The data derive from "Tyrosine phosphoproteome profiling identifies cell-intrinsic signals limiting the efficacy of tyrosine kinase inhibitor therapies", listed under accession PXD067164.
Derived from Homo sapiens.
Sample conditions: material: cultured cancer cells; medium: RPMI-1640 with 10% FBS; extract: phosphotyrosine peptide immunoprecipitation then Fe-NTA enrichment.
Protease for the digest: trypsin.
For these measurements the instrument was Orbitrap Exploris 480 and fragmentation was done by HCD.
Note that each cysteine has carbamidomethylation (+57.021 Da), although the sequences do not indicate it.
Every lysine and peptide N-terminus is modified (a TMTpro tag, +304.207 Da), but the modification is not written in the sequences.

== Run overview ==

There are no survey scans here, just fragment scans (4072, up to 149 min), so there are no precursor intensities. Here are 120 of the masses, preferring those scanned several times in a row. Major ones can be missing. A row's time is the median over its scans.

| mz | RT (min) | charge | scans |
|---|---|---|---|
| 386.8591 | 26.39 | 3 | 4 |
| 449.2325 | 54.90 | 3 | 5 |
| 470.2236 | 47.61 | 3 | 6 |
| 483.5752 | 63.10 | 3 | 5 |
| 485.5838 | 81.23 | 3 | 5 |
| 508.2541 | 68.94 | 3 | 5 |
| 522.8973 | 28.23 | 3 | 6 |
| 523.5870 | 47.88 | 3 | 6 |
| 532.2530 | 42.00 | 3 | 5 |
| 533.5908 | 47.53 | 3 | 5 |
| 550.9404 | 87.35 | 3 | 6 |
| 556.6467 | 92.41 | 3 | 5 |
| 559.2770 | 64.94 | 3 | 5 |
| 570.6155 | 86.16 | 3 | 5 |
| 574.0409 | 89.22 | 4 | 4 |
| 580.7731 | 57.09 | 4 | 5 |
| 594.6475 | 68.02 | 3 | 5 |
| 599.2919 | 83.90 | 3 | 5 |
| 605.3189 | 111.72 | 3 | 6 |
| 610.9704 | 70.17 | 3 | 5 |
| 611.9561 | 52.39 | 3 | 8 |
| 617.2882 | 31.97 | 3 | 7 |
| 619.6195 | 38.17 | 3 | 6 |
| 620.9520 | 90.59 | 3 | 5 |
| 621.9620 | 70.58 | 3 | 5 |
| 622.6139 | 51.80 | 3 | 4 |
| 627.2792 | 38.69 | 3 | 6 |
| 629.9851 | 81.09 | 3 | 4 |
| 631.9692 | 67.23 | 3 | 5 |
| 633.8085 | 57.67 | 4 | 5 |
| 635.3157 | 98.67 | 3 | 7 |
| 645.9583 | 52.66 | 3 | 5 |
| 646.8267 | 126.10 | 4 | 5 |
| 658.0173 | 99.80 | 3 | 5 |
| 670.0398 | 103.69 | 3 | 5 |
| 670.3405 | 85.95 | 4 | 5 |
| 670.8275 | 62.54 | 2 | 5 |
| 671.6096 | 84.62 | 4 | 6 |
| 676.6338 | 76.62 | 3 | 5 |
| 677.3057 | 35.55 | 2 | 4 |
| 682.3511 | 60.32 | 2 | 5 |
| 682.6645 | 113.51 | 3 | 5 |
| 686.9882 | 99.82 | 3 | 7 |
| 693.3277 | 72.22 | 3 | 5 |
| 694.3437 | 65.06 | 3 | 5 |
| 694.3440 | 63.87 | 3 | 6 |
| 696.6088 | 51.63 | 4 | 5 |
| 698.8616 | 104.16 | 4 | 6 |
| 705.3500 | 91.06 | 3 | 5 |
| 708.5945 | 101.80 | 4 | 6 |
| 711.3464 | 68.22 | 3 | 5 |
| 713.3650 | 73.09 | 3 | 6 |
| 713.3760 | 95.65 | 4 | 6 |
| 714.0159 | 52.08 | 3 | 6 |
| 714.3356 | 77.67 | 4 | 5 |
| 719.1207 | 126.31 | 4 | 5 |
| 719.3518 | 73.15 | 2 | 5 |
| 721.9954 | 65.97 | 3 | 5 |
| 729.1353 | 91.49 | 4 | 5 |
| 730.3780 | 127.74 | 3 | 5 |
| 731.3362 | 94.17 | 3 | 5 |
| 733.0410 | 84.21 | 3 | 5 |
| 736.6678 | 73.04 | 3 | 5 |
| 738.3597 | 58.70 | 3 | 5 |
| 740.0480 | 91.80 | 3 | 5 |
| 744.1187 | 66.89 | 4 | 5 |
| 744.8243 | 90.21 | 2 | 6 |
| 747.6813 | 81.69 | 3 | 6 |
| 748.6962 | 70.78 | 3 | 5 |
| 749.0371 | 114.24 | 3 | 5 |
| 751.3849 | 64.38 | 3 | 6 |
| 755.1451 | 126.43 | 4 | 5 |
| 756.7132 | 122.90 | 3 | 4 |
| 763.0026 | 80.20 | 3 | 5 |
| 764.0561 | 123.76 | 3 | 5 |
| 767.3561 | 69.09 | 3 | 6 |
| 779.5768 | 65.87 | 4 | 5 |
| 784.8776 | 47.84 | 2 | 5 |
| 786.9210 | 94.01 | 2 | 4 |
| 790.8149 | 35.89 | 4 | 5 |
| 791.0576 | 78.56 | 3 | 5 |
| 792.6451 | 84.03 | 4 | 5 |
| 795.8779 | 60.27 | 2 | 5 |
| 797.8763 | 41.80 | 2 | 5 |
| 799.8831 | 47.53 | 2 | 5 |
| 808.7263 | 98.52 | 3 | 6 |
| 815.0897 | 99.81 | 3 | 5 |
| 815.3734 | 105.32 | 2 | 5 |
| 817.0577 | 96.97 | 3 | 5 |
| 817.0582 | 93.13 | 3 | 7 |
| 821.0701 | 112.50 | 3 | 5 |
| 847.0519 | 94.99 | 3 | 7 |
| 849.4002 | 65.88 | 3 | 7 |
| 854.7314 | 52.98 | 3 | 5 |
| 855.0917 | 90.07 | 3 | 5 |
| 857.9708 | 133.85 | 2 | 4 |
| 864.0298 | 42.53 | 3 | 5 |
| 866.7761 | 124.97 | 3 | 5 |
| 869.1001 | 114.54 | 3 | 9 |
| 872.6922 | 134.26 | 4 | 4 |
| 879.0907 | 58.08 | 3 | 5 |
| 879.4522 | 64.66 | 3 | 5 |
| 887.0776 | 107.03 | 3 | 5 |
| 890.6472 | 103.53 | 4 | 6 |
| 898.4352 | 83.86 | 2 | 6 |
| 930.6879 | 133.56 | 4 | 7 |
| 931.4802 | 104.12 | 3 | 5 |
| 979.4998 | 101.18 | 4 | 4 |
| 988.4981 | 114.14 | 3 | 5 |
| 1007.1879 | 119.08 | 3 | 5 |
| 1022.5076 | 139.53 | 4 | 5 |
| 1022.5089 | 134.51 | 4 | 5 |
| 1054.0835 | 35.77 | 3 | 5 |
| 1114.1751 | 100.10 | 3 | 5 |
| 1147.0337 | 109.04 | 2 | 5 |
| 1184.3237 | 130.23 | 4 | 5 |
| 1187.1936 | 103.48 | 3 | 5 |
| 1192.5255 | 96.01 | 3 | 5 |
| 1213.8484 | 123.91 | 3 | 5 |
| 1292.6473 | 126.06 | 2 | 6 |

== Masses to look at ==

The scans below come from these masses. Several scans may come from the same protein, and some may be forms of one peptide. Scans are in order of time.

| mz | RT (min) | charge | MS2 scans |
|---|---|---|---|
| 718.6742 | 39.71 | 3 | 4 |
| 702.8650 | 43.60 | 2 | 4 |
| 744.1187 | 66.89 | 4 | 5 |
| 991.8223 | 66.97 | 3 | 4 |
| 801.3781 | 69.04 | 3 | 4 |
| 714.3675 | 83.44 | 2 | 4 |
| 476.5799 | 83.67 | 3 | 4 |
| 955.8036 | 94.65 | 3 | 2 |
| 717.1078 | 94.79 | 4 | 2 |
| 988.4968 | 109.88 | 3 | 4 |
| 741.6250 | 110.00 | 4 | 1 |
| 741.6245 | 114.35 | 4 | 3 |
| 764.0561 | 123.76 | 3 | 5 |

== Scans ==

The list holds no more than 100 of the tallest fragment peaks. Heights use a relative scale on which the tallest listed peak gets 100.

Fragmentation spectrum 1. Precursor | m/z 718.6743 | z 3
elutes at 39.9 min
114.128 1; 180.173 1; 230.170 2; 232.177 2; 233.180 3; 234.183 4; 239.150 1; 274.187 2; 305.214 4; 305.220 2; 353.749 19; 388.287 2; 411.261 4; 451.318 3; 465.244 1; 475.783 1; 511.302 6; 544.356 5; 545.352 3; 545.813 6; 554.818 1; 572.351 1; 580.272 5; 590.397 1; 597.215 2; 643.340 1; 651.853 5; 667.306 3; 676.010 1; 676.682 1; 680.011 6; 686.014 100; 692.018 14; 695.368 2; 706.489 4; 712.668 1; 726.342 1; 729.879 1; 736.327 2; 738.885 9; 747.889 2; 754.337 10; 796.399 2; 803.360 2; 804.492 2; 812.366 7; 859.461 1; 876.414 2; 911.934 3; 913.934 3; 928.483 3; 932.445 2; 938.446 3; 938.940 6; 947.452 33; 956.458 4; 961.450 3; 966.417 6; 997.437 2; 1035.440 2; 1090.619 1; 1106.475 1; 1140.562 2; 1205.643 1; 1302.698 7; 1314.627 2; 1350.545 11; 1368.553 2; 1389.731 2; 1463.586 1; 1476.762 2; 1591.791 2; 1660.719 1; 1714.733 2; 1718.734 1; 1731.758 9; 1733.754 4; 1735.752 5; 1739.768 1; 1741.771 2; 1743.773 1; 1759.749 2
Explained peaks: intact tag 305.214, y3(2+) 353.749, y4(2+) 411.261, y1 451.318, b1 465.244, y5(2+) 475.783, y6(2+) 511.302, y7-H3PO4(2+) 545.813, b2 580.272, y2-NH3 590.397, y9-H3PO4(2+) 651.853, b3 667.306, precursor-H3PO4(3+) 686.014, y10-H3PO4(2+) 695.368, y3 706.489, precursor-H2O(3+) 712.668, a4 726.342, b4-H2O 736.327, y11-H3PO4(2+) 738.885, b4 754.337, y12-H3PO4(2+) 796.399, b12-H3PO4(2+) 803.360, y4-NH3 804.492, b6 966.417, b7-H3PO4 1035.440, y7-H3PO4 1090.619, b8-H3PO4 1106.475, y8-H3PO4 1205.643, y9-H3PO4 1302.698, b10-H3PO4 1350.545, y10-H3PO4 1389.731, y11-H3PO4 1476.762, y12-H3PO4 1591.791
Putative peptide: CDSSPDS(ph)AEDVRK 99%

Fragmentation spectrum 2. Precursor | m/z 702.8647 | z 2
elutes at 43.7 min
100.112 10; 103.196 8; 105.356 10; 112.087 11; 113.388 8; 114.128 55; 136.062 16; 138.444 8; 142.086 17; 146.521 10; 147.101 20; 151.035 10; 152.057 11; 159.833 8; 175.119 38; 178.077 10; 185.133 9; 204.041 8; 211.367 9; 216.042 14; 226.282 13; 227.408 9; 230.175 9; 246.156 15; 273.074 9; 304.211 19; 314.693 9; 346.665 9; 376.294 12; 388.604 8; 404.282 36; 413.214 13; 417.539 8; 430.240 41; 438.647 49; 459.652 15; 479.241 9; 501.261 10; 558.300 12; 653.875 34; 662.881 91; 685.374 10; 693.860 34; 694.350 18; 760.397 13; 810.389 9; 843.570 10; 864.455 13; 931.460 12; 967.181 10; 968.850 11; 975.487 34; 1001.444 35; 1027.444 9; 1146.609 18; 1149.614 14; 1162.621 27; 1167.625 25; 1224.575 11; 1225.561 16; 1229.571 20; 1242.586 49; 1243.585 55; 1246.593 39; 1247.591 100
Explained peaks: imm. R-NH3 112.087, y1 175.119, imm. Y(ph) 216.042, y2 246.156, b1 404.282, y4-NH3 413.214, y4 430.240, y5 558.300, precursor-H3PO4(2+) 653.875, precursor-H2O(2+) 693.860, precursor-NH3(2+) 694.350, b3 760.397, b5 975.487, y8 1001.444
Putative peptide: VIY(ph)SQPSAR 99%

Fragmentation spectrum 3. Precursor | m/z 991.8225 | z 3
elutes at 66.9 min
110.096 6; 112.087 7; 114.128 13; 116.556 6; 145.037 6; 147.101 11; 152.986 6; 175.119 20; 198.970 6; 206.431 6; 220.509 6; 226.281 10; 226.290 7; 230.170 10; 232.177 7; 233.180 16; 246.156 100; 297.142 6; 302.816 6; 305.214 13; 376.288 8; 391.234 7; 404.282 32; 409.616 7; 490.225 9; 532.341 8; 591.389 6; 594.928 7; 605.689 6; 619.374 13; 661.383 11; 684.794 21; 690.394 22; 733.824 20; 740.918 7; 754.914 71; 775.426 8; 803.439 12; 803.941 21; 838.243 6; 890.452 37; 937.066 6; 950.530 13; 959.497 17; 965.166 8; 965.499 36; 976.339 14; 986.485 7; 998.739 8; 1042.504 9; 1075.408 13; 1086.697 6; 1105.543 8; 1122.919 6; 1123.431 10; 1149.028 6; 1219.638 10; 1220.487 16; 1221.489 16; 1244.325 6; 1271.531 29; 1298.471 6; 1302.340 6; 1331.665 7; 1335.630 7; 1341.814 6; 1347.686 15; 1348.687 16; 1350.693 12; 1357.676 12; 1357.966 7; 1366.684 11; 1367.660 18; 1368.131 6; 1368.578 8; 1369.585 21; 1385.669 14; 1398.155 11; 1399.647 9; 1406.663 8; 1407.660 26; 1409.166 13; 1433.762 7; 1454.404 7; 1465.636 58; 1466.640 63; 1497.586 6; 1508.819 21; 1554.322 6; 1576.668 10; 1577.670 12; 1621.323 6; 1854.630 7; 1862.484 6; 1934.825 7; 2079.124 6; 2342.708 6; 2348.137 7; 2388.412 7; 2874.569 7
Explained peaks: imm. R-NH3 112.087, y1 175.119, y2 246.156, intact tag 305.214, a1 376.288, internal PPPV 391.234, b1 404.282, y4 490.225, b2 532.341, internal GKE 619.374, b3 661.383, y11(2+) 684.794, b7(2+) 690.394, b8(2+) 754.914, b4 775.426, b9(2+) 803.439, b9(2+) 13C 803.941, b5 890.452, y7 976.339, y15(2+) 1042.504, y8 1075.408, y10 1271.531, y11 1368.578, y12 1465.636, y12 13C 1466.640, b8 1508.819, y13-H2O 1576.668, y13-H2O 13C 1577.670
Putative peptide: VQENDGKEPPPVVNY(ph)EEDAR 99%

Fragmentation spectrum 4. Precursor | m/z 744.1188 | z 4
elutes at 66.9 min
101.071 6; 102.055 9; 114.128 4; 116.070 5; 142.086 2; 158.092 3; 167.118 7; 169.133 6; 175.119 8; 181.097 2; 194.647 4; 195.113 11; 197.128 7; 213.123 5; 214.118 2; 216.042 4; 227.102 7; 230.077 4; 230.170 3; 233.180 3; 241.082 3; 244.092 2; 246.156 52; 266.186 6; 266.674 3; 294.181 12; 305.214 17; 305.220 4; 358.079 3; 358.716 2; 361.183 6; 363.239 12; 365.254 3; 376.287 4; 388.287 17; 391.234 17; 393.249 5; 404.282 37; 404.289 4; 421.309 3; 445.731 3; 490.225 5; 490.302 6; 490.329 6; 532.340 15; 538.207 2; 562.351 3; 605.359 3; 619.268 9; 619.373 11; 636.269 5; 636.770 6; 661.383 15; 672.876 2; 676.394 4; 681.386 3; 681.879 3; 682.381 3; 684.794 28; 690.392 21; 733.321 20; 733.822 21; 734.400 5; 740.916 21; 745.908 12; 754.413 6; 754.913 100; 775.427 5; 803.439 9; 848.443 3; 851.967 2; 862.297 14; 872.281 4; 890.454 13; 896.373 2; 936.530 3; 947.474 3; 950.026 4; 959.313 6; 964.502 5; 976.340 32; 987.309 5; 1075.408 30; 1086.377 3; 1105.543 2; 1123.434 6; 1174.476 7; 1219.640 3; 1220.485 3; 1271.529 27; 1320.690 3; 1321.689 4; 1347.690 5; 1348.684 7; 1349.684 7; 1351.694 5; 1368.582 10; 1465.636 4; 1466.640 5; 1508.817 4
Same neutral mass as scan 3, in a different charge state and at about the same time. Recurring here: that scan's y2, y4, y7, y8, y10, y11, y11(2+) and y12.
Explained peaks: imm. Q 101.071, imm. E 102.055, y1-NH3 158.092, internal PP-CO 167.118, internal PV-CO 169.133, y1 175.119, y3(2+) 181.097, internal PP 195.113, internal PV 197.128, internal VN 214.118, imm. Y(ph) 216.042, internal EP 227.102, internal ND 230.077, internal EN 244.092, y2 246.156, internal PPV 294.181, intact tag 305.214, internal NY(ph) 358.079, y3 361.183, a1 376.287, internal PPPV 391.234, internal PPVV 393.249, b1 404.282, y4 490.225, internal PPPVV 490.302, internal GK 490.329, b2 532.340, y8(2+) 538.207, internal KE 562.351, internal DGK 605.359, y5 619.268, internal GKE 619.373, y10(2+) 636.269, y10(2+) 13C 636.770, b3 661.383, b7-H2O(2+) 681.386, b7-NH3(2+) 681.879, b7-NH3(2+) 13C 682.381, y11(2+) 684.794, b7(2+) 690.392, y12(2+) 733.321, y12(2+) 13C 733.822, internal DGKE 734.400, b8-H2O(2+) 745.908, b8(2+) 754.913, b4 775.427, b9(2+) 803.439, b10(2+) 851.967, y6 862.297, b5 890.454, b6 947.474, b12(2+) 950.026, y7-NH3 959.313, y7 976.340, y8 1075.408, y9 1174.476, y10 1271.529, y11 1368.582, y12 1465.636, y12 13C 1466.640, b8 1508.817
Putative peptide: VQENDGKEPPPVVNY(ph)EEDAR 99%

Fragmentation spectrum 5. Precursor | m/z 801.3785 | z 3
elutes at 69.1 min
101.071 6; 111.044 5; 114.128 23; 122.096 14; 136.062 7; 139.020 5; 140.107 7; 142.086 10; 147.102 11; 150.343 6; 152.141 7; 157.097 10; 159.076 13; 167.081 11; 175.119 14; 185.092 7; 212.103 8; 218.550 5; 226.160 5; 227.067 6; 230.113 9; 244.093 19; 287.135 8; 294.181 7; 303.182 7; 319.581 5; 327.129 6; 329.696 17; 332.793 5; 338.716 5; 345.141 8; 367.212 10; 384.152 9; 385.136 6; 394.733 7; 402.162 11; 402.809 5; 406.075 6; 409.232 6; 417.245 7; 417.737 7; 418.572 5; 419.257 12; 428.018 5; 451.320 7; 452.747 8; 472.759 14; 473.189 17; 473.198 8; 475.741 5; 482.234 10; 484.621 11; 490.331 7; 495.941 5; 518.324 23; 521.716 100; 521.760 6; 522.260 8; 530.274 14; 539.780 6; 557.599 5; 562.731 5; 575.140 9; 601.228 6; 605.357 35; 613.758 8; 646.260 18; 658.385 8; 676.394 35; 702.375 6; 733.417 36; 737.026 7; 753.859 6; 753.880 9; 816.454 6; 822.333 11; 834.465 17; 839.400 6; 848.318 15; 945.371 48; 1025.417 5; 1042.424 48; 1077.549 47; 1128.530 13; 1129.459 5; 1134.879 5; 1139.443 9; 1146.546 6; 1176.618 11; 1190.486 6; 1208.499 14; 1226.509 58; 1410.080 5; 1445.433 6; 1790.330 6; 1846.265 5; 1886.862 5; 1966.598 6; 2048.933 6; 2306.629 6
Explained peaks: imm. Q 101.071, internal PS-CO 157.097, internal SA 159.076, internal PS-H2O 167.081, y1 175.119, internal PS 185.092, internal TQ-H2O 212.103, internal TQ 230.113, internal QD 244.093, y2-NH3 287.135, internal TQD-H2O 327.129, internal TQD 345.141, internal GTQD 402.162, b1 419.257, y7(2+) 473.189, a2 490.331, b2 518.324, y8(2+) 521.716, b3 605.357, y10(2+) 613.758, y4 646.260, b4-H2O 658.385, b4 676.394, b5 733.417, b6-H2O 816.454, b6 834.465, y6 848.318, y7 945.371, y8 1042.424, b8 1077.549, y9 1129.459, b9 1176.618, y10-H2O 1208.499, y10 1226.509
Putative peptide: NVSAGTQDVPSPPSDY(ph)VER 99%

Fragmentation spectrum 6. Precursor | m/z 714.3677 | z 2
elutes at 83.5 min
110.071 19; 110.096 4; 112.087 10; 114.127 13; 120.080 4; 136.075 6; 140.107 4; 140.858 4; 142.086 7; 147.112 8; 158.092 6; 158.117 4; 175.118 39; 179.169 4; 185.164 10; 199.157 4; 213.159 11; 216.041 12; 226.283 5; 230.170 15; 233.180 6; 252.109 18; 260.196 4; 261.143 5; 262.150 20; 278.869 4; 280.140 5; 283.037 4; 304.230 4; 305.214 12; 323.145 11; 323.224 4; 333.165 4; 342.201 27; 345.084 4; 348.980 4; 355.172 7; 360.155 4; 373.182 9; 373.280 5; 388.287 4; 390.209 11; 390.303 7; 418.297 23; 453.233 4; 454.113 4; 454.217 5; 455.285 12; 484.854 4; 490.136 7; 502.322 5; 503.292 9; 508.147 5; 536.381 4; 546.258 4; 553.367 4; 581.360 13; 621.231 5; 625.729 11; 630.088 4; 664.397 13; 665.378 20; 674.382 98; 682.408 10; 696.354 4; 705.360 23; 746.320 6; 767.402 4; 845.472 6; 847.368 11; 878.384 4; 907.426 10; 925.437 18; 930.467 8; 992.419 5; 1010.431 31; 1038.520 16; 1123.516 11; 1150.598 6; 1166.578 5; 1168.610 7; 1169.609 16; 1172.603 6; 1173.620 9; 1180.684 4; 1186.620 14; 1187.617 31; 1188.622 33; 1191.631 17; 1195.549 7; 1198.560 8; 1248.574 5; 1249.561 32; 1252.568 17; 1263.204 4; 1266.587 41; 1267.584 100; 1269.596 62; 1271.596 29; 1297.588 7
Explained peaks: imm. R-NH3 112.087, imm. Y 136.075, y1-NH3 158.092, y1 175.118, imm. Y(ph) 216.041, y2 262.150, intact tag 305.214, y3-NH3 373.182, y3 390.209, a1 390.303, b1 418.297, internal YTY(ph)-H2O 490.136, y4 503.292, internal YTY(ph) 508.147, a2 553.367, b2 581.360, internal YTY(ph)I 621.231, b3-H2O 664.397, precursor-H3PO4(2+) 665.378, b3 682.408, precursor-H2O(2+) 705.360, y5 746.320, y6 847.368, b4-H2O 907.426, b4 925.437, y7-H2O 992.419, y7 1010.431, b5 1038.520, b6 1166.578
Putative peptide: LYTY(ph)IQSR 99%

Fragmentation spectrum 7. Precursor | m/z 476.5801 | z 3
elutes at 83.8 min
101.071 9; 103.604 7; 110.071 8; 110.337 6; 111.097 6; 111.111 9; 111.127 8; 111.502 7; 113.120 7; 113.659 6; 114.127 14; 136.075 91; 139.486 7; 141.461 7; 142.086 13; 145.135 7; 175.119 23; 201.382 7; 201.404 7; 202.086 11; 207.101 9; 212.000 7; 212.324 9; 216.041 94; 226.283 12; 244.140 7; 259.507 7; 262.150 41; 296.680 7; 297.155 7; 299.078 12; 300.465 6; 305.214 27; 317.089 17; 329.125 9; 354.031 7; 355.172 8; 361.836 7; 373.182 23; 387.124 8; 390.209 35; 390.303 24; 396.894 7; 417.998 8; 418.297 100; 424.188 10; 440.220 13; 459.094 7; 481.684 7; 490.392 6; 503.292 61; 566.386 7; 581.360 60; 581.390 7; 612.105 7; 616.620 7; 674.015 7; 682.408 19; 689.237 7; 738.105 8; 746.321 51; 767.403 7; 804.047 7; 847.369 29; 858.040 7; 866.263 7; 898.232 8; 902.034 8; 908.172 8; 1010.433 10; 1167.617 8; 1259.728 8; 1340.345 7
Same neutral mass as scan 6, at another charge and at about the same time. Recurring here: that scan's b3, y1, y2, y3, y4, y5, y6 and y7.
Explained peaks: imm. Q 101.071, imm. Y 136.075, y1 175.119, imm. Y(ph) 216.041, y2-H2O 244.140, y2 262.150, intact tag 305.214, y3-NH3 373.182, y3 390.209, a1 390.303, b1 418.297, y6(2+) 424.188, y4 503.292, b2 581.360, b3 682.408, y5 746.321, y6 847.369, y7 1010.433
Putative peptide: LYTY(ph)IQSR 99%

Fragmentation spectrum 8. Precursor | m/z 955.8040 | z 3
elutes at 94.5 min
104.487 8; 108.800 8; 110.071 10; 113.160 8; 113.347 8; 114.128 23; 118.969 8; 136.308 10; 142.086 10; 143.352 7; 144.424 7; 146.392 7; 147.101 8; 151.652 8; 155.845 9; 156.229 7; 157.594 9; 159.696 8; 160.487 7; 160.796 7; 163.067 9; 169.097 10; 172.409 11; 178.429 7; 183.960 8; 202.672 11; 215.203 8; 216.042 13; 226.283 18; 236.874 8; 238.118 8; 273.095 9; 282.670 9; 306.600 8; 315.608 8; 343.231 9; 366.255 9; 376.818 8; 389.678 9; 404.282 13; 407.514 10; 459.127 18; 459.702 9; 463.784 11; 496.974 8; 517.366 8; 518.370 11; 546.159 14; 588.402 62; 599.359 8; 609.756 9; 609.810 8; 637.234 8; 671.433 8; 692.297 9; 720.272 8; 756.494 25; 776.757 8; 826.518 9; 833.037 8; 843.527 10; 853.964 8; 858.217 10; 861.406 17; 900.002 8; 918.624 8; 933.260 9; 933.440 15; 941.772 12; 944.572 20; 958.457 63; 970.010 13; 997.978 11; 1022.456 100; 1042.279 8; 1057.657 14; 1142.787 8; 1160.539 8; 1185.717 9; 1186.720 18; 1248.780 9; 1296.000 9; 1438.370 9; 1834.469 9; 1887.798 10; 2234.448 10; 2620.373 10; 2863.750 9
Explained peaks: imm. Y(ph) 216.042, b1 404.282, internal SY(ph)Q 459.127, b2 517.366, internal QSSY(ph) 546.159, b3 588.402, b5 756.494, b6 843.527, y8-CH4SO 861.406, b7 944.572, y9-CH4SO 958.457, y9 1022.456, b8 1057.657, b9 1185.717
Putative peptide: VLAPASTLQSSY(ph)QIPTENSM(ox)TAR 85%

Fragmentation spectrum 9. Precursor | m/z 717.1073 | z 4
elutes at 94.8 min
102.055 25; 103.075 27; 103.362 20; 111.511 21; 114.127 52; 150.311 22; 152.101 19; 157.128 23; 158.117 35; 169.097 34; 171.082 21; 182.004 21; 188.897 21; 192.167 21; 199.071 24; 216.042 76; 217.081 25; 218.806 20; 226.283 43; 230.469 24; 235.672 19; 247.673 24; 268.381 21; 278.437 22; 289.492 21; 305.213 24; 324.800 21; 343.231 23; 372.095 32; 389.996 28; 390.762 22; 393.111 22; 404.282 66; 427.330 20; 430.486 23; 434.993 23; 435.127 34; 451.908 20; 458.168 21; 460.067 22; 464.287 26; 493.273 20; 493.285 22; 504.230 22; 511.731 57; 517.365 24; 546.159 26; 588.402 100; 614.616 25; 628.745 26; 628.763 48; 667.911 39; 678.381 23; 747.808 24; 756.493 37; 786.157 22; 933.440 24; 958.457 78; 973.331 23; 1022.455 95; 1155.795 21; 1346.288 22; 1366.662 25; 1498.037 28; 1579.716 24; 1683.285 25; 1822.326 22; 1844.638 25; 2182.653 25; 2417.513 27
The same neutral mass as scan 8, in a different charge state and at about the same time. The peaks in common include scan 8's b1, b2, b3, b5 and y9.
Explained peaks: imm. E 102.055, imm. Y(ph) 216.042, intact tag 305.213, b1 404.282, y9(2+) 511.731, b2 517.365, b3 588.402, b5 756.493, y9-CH4SO 958.457, y9 1022.455
Putative peptide: VLAPASTLQSSY(ph)QIPTENSM(ox)TAR 55%

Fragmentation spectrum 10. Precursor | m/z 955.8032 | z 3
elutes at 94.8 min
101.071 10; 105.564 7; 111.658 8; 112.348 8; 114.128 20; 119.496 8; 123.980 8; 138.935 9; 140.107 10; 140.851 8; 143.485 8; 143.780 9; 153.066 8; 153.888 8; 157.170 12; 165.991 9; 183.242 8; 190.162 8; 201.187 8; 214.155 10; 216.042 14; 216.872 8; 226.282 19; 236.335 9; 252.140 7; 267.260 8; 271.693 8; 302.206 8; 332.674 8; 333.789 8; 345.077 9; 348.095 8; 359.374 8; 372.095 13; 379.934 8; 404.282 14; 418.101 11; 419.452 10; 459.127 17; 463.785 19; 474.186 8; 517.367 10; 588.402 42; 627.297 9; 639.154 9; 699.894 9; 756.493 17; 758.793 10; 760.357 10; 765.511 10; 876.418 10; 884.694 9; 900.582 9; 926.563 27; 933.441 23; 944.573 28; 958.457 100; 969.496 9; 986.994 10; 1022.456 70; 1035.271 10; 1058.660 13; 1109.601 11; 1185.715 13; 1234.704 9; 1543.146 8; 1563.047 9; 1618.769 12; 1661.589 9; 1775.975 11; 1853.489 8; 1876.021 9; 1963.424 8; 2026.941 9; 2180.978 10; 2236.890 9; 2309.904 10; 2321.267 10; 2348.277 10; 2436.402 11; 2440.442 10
The same precursor as scan 8 and at about the same time. Shared peaks include scan 8's b1, b2, b3, b5, b7, b9 and y9.
Explained peaks: imm. Q 101.071, imm. Y(ph) 216.042, b1 404.282, internal SSY(ph) 418.101, internal SY(ph)Q 459.127, b2 517.367, b3 588.402, b5 756.493, y7-CH4SO 760.357, b7-H2O 926.563, b7 944.573, y9-CH4SO 958.457, y9 1022.456, b9 1185.715
Putative peptide: VLAPASTLQSSY(ph)QIPTENSM(ox)TAR 85%

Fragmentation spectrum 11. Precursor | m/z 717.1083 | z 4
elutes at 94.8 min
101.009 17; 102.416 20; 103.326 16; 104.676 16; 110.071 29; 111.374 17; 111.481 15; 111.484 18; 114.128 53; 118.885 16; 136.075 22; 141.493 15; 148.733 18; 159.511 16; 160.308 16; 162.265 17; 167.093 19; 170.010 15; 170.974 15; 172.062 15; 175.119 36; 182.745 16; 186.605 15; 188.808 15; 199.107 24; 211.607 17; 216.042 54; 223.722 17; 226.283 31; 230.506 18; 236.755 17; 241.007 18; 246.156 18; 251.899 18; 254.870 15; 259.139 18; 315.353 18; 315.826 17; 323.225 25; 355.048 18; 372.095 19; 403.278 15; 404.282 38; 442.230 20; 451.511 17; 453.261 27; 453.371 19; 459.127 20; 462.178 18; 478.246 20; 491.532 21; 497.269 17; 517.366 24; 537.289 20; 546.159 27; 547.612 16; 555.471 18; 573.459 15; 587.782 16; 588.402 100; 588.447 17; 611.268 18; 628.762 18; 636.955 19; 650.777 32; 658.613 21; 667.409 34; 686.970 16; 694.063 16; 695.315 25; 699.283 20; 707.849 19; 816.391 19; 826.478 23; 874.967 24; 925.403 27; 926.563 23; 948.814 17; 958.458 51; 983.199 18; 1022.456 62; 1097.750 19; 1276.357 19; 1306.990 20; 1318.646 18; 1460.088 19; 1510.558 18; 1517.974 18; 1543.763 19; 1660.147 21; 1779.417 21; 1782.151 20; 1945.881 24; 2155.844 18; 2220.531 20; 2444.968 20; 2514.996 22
The same neutral mass as scan 8, at another charge and at about the same time. Shared peaks include scan 8's b1, b2, b3 and y9.
Explained peaks: imm. Y 136.075, y1 175.119, imm. Y(ph) 216.042, y2 246.156, b1 404.282, b2 517.366, b3 588.402, y6 695.315, y8 925.403, b7-H2O 926.563, y9-CH4SO 958.458, y9 1022.456
Putative peptide: VLAPASTLQSSY(ph)QIPTENSM(ox)TAR 70%; alternatively VLAPAS(ph)TLQSSYQIPTENSM(ox)TAR 10%; alternatively VLAPAST(ph)LQSSYQIPTENSM(ox)TAR 5%
These differ only in where the modification sits.

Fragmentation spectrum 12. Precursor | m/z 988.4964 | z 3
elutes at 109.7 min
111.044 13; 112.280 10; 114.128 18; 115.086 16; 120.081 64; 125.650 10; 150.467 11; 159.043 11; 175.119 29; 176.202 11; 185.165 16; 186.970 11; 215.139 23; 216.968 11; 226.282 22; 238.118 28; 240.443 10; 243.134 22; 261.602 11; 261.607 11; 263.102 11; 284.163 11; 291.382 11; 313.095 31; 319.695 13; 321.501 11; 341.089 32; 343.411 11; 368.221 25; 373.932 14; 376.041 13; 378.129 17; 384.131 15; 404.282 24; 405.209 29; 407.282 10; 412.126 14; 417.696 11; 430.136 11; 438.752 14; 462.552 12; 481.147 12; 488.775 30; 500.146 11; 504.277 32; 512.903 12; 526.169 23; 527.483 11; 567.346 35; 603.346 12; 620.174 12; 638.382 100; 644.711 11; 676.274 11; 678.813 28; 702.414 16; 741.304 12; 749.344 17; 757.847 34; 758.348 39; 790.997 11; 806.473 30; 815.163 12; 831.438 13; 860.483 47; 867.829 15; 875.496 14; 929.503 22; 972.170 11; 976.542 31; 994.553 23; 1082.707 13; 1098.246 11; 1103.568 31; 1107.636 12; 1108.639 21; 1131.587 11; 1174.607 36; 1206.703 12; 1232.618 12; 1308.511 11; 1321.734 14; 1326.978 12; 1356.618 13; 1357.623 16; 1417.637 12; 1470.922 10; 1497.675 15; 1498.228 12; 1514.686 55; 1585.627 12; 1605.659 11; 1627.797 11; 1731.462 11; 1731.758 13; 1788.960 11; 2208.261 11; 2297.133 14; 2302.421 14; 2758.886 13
Explained peaks: y1 175.119, b1 404.282, y3 405.209, internal PY(ph)A 412.126, y4 504.277, internal PY(ph)AN 526.169, b2 567.346, y5 603.346, b3 638.382, y6 702.414, y13(2+) 757.847, y13(2+) 13C 758.348, b5 806.473, y8 860.483, b6-H2O 875.496, b7-H2O 976.542, b7 994.553, y10 1103.568, b8 1107.636, y11 1174.607, b9 1206.703, b10 1321.734, y12 1417.637, y13 1514.686
Putative peptide: VYAPASTLVDQPY(ph)ANEGTVVVTER 99%

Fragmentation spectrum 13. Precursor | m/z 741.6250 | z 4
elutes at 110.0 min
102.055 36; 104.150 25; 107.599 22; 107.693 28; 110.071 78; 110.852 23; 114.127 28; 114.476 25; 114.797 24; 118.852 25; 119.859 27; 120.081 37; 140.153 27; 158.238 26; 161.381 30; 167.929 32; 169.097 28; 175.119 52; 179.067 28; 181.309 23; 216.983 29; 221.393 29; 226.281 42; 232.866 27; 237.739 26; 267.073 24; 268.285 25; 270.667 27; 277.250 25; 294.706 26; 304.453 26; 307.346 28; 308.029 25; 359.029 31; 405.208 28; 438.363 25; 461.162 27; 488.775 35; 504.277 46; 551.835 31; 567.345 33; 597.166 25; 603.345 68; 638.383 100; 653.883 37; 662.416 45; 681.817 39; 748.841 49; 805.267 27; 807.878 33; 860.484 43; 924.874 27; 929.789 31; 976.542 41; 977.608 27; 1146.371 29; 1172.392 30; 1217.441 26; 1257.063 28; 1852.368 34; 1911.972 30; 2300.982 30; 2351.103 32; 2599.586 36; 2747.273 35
The same neutral mass as scan 12, in a different charge state and at about the same time. Shared peaks include that scan's b2, b3, y1, y3, y4, y5 and y8.
Explained peaks: imm. E 102.055, y1 175.119, y3 405.208, y4 504.277, b2 567.345, y5 603.345, b3 638.383, y13-H2O(2+) 748.841, y8 860.484, b7-H2O 976.542
Putative peptide: VYAPASTLVDQPY(ph)ANEGTVVVTER 70%; alternatively VYAPAS(ph)TLVDQPYANEGTVVVTER 15%
These differ only in where the modification sits.

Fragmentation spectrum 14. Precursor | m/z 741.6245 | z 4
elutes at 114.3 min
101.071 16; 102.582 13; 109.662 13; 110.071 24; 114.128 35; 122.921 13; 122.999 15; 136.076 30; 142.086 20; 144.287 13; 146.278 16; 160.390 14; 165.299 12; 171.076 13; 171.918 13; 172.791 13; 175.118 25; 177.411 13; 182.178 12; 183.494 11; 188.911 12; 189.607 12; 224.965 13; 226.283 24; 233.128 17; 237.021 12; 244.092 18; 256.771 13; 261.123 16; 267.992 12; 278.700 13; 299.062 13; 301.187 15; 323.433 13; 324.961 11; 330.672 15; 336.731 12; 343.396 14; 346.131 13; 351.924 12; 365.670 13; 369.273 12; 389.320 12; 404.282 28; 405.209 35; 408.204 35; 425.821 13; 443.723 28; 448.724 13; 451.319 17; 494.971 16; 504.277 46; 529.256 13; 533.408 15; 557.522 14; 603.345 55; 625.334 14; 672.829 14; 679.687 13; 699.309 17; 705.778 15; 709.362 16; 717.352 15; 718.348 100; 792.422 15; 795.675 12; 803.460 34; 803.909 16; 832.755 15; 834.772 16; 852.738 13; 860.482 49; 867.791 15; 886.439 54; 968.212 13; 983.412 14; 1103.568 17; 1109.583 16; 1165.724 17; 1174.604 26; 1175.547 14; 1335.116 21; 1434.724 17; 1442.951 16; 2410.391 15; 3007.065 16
Same neutral mass as scan 12, in a different charge state, but 5 min later. A modification may sit on another residue here, which would move the fragments between the two sites. Shared peaks include that scan's b1, y1, y3, y4, y5, y8, y10 and y11.
Explained peaks: imm. Q 101.071, imm. Y 136.076, y1 175.118, b1 404.282, y3 405.209, y4 504.277, y5 603.345, b3 718.348, y7 803.460, y8 860.482, b5 886.439, y10 1103.568, y11 1174.604, y13 1434.724
Putative peptide: VY(ph)APASTLVDQPYANEGTVVVTER 99%

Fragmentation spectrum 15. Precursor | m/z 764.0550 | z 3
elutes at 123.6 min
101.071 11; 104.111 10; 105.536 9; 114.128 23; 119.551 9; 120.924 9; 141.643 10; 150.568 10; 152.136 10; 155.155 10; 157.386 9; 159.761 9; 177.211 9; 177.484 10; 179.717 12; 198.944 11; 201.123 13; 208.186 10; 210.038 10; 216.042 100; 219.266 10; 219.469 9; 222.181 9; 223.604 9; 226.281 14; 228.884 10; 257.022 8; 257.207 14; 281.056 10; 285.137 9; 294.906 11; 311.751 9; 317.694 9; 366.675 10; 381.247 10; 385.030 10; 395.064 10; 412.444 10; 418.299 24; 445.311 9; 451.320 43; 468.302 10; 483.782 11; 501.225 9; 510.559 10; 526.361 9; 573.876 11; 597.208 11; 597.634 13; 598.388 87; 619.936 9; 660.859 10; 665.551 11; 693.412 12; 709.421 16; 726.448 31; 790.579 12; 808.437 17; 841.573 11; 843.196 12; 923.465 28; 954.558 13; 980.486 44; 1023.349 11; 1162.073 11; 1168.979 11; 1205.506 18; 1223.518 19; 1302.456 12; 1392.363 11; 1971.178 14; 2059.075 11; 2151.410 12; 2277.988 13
Explained peaks: imm. Q 101.071, imm. Y(ph) 216.042, b1 418.299, y1 451.320, y2 598.388, b4 693.412, y3-NH3 709.421, y3 726.448, b5 808.437, b6 923.465, y5 954.558, b7 980.486, b8-H2O 1205.506, b8 1223.518
Putative peptide: LSSTDDGY(ph)IDLQFK 99%

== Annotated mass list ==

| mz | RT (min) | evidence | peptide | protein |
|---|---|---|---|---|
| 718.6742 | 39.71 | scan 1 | CDSSPDS(ph)AEDVRK | AHSG |
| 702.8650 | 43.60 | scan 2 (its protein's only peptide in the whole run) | VIY(ph)SQPSAR | F11R (rests on one peptide) |
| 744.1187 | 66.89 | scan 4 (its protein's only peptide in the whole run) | VQENDGKEPPPVVNY(ph)EEDAR | FER (rests on one peptide) |
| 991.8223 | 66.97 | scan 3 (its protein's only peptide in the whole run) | VQENDGKEPPPVVNY(ph)EEDAR | FER (rests on one peptide) |
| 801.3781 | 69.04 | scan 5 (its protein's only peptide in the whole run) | NVSAGTQDVPSPPSDY(ph)VER | OCLN (rests on one peptide) |
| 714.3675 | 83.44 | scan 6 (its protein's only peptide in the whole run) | LYTY(ph)IQSR | DYRK3 (rests on one peptide) |
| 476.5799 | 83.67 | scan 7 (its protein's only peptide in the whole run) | LYTY(ph)IQSR | DYRK3 (rests on one peptide) |
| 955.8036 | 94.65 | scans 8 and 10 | VLAPASTLQSSY(ph)QIPTENSM(ox)TAR | DSG2 |
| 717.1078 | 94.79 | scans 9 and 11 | VLAPASTLQSSY(ph)QIPTENSM(ox)TAR (site uncertain) | DSG2 |
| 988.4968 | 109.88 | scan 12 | VYAPASTLVDQPY(ph)ANEGTVVVTER | DSG2 |
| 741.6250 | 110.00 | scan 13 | VYAPASTLVDQPY(ph)ANEGTVVVTER (site uncertain) | DSG2 |
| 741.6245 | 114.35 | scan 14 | VY(ph)APASTLVDQPYANEGTVVVTER | DSG2 |
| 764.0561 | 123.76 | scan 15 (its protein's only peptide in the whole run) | LSSTDDGY(ph)IDLQFK | TMEM230 (rests on one peptide) |

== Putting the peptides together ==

- Scans 8, 10, 11, 12, 13 and 14: 2 peptides of Desmoglein-2 (DSG2, Q14126). These scans cover residues 967-990 and 1050-1072 of its 1118 residues. Scan 9 may belong here too.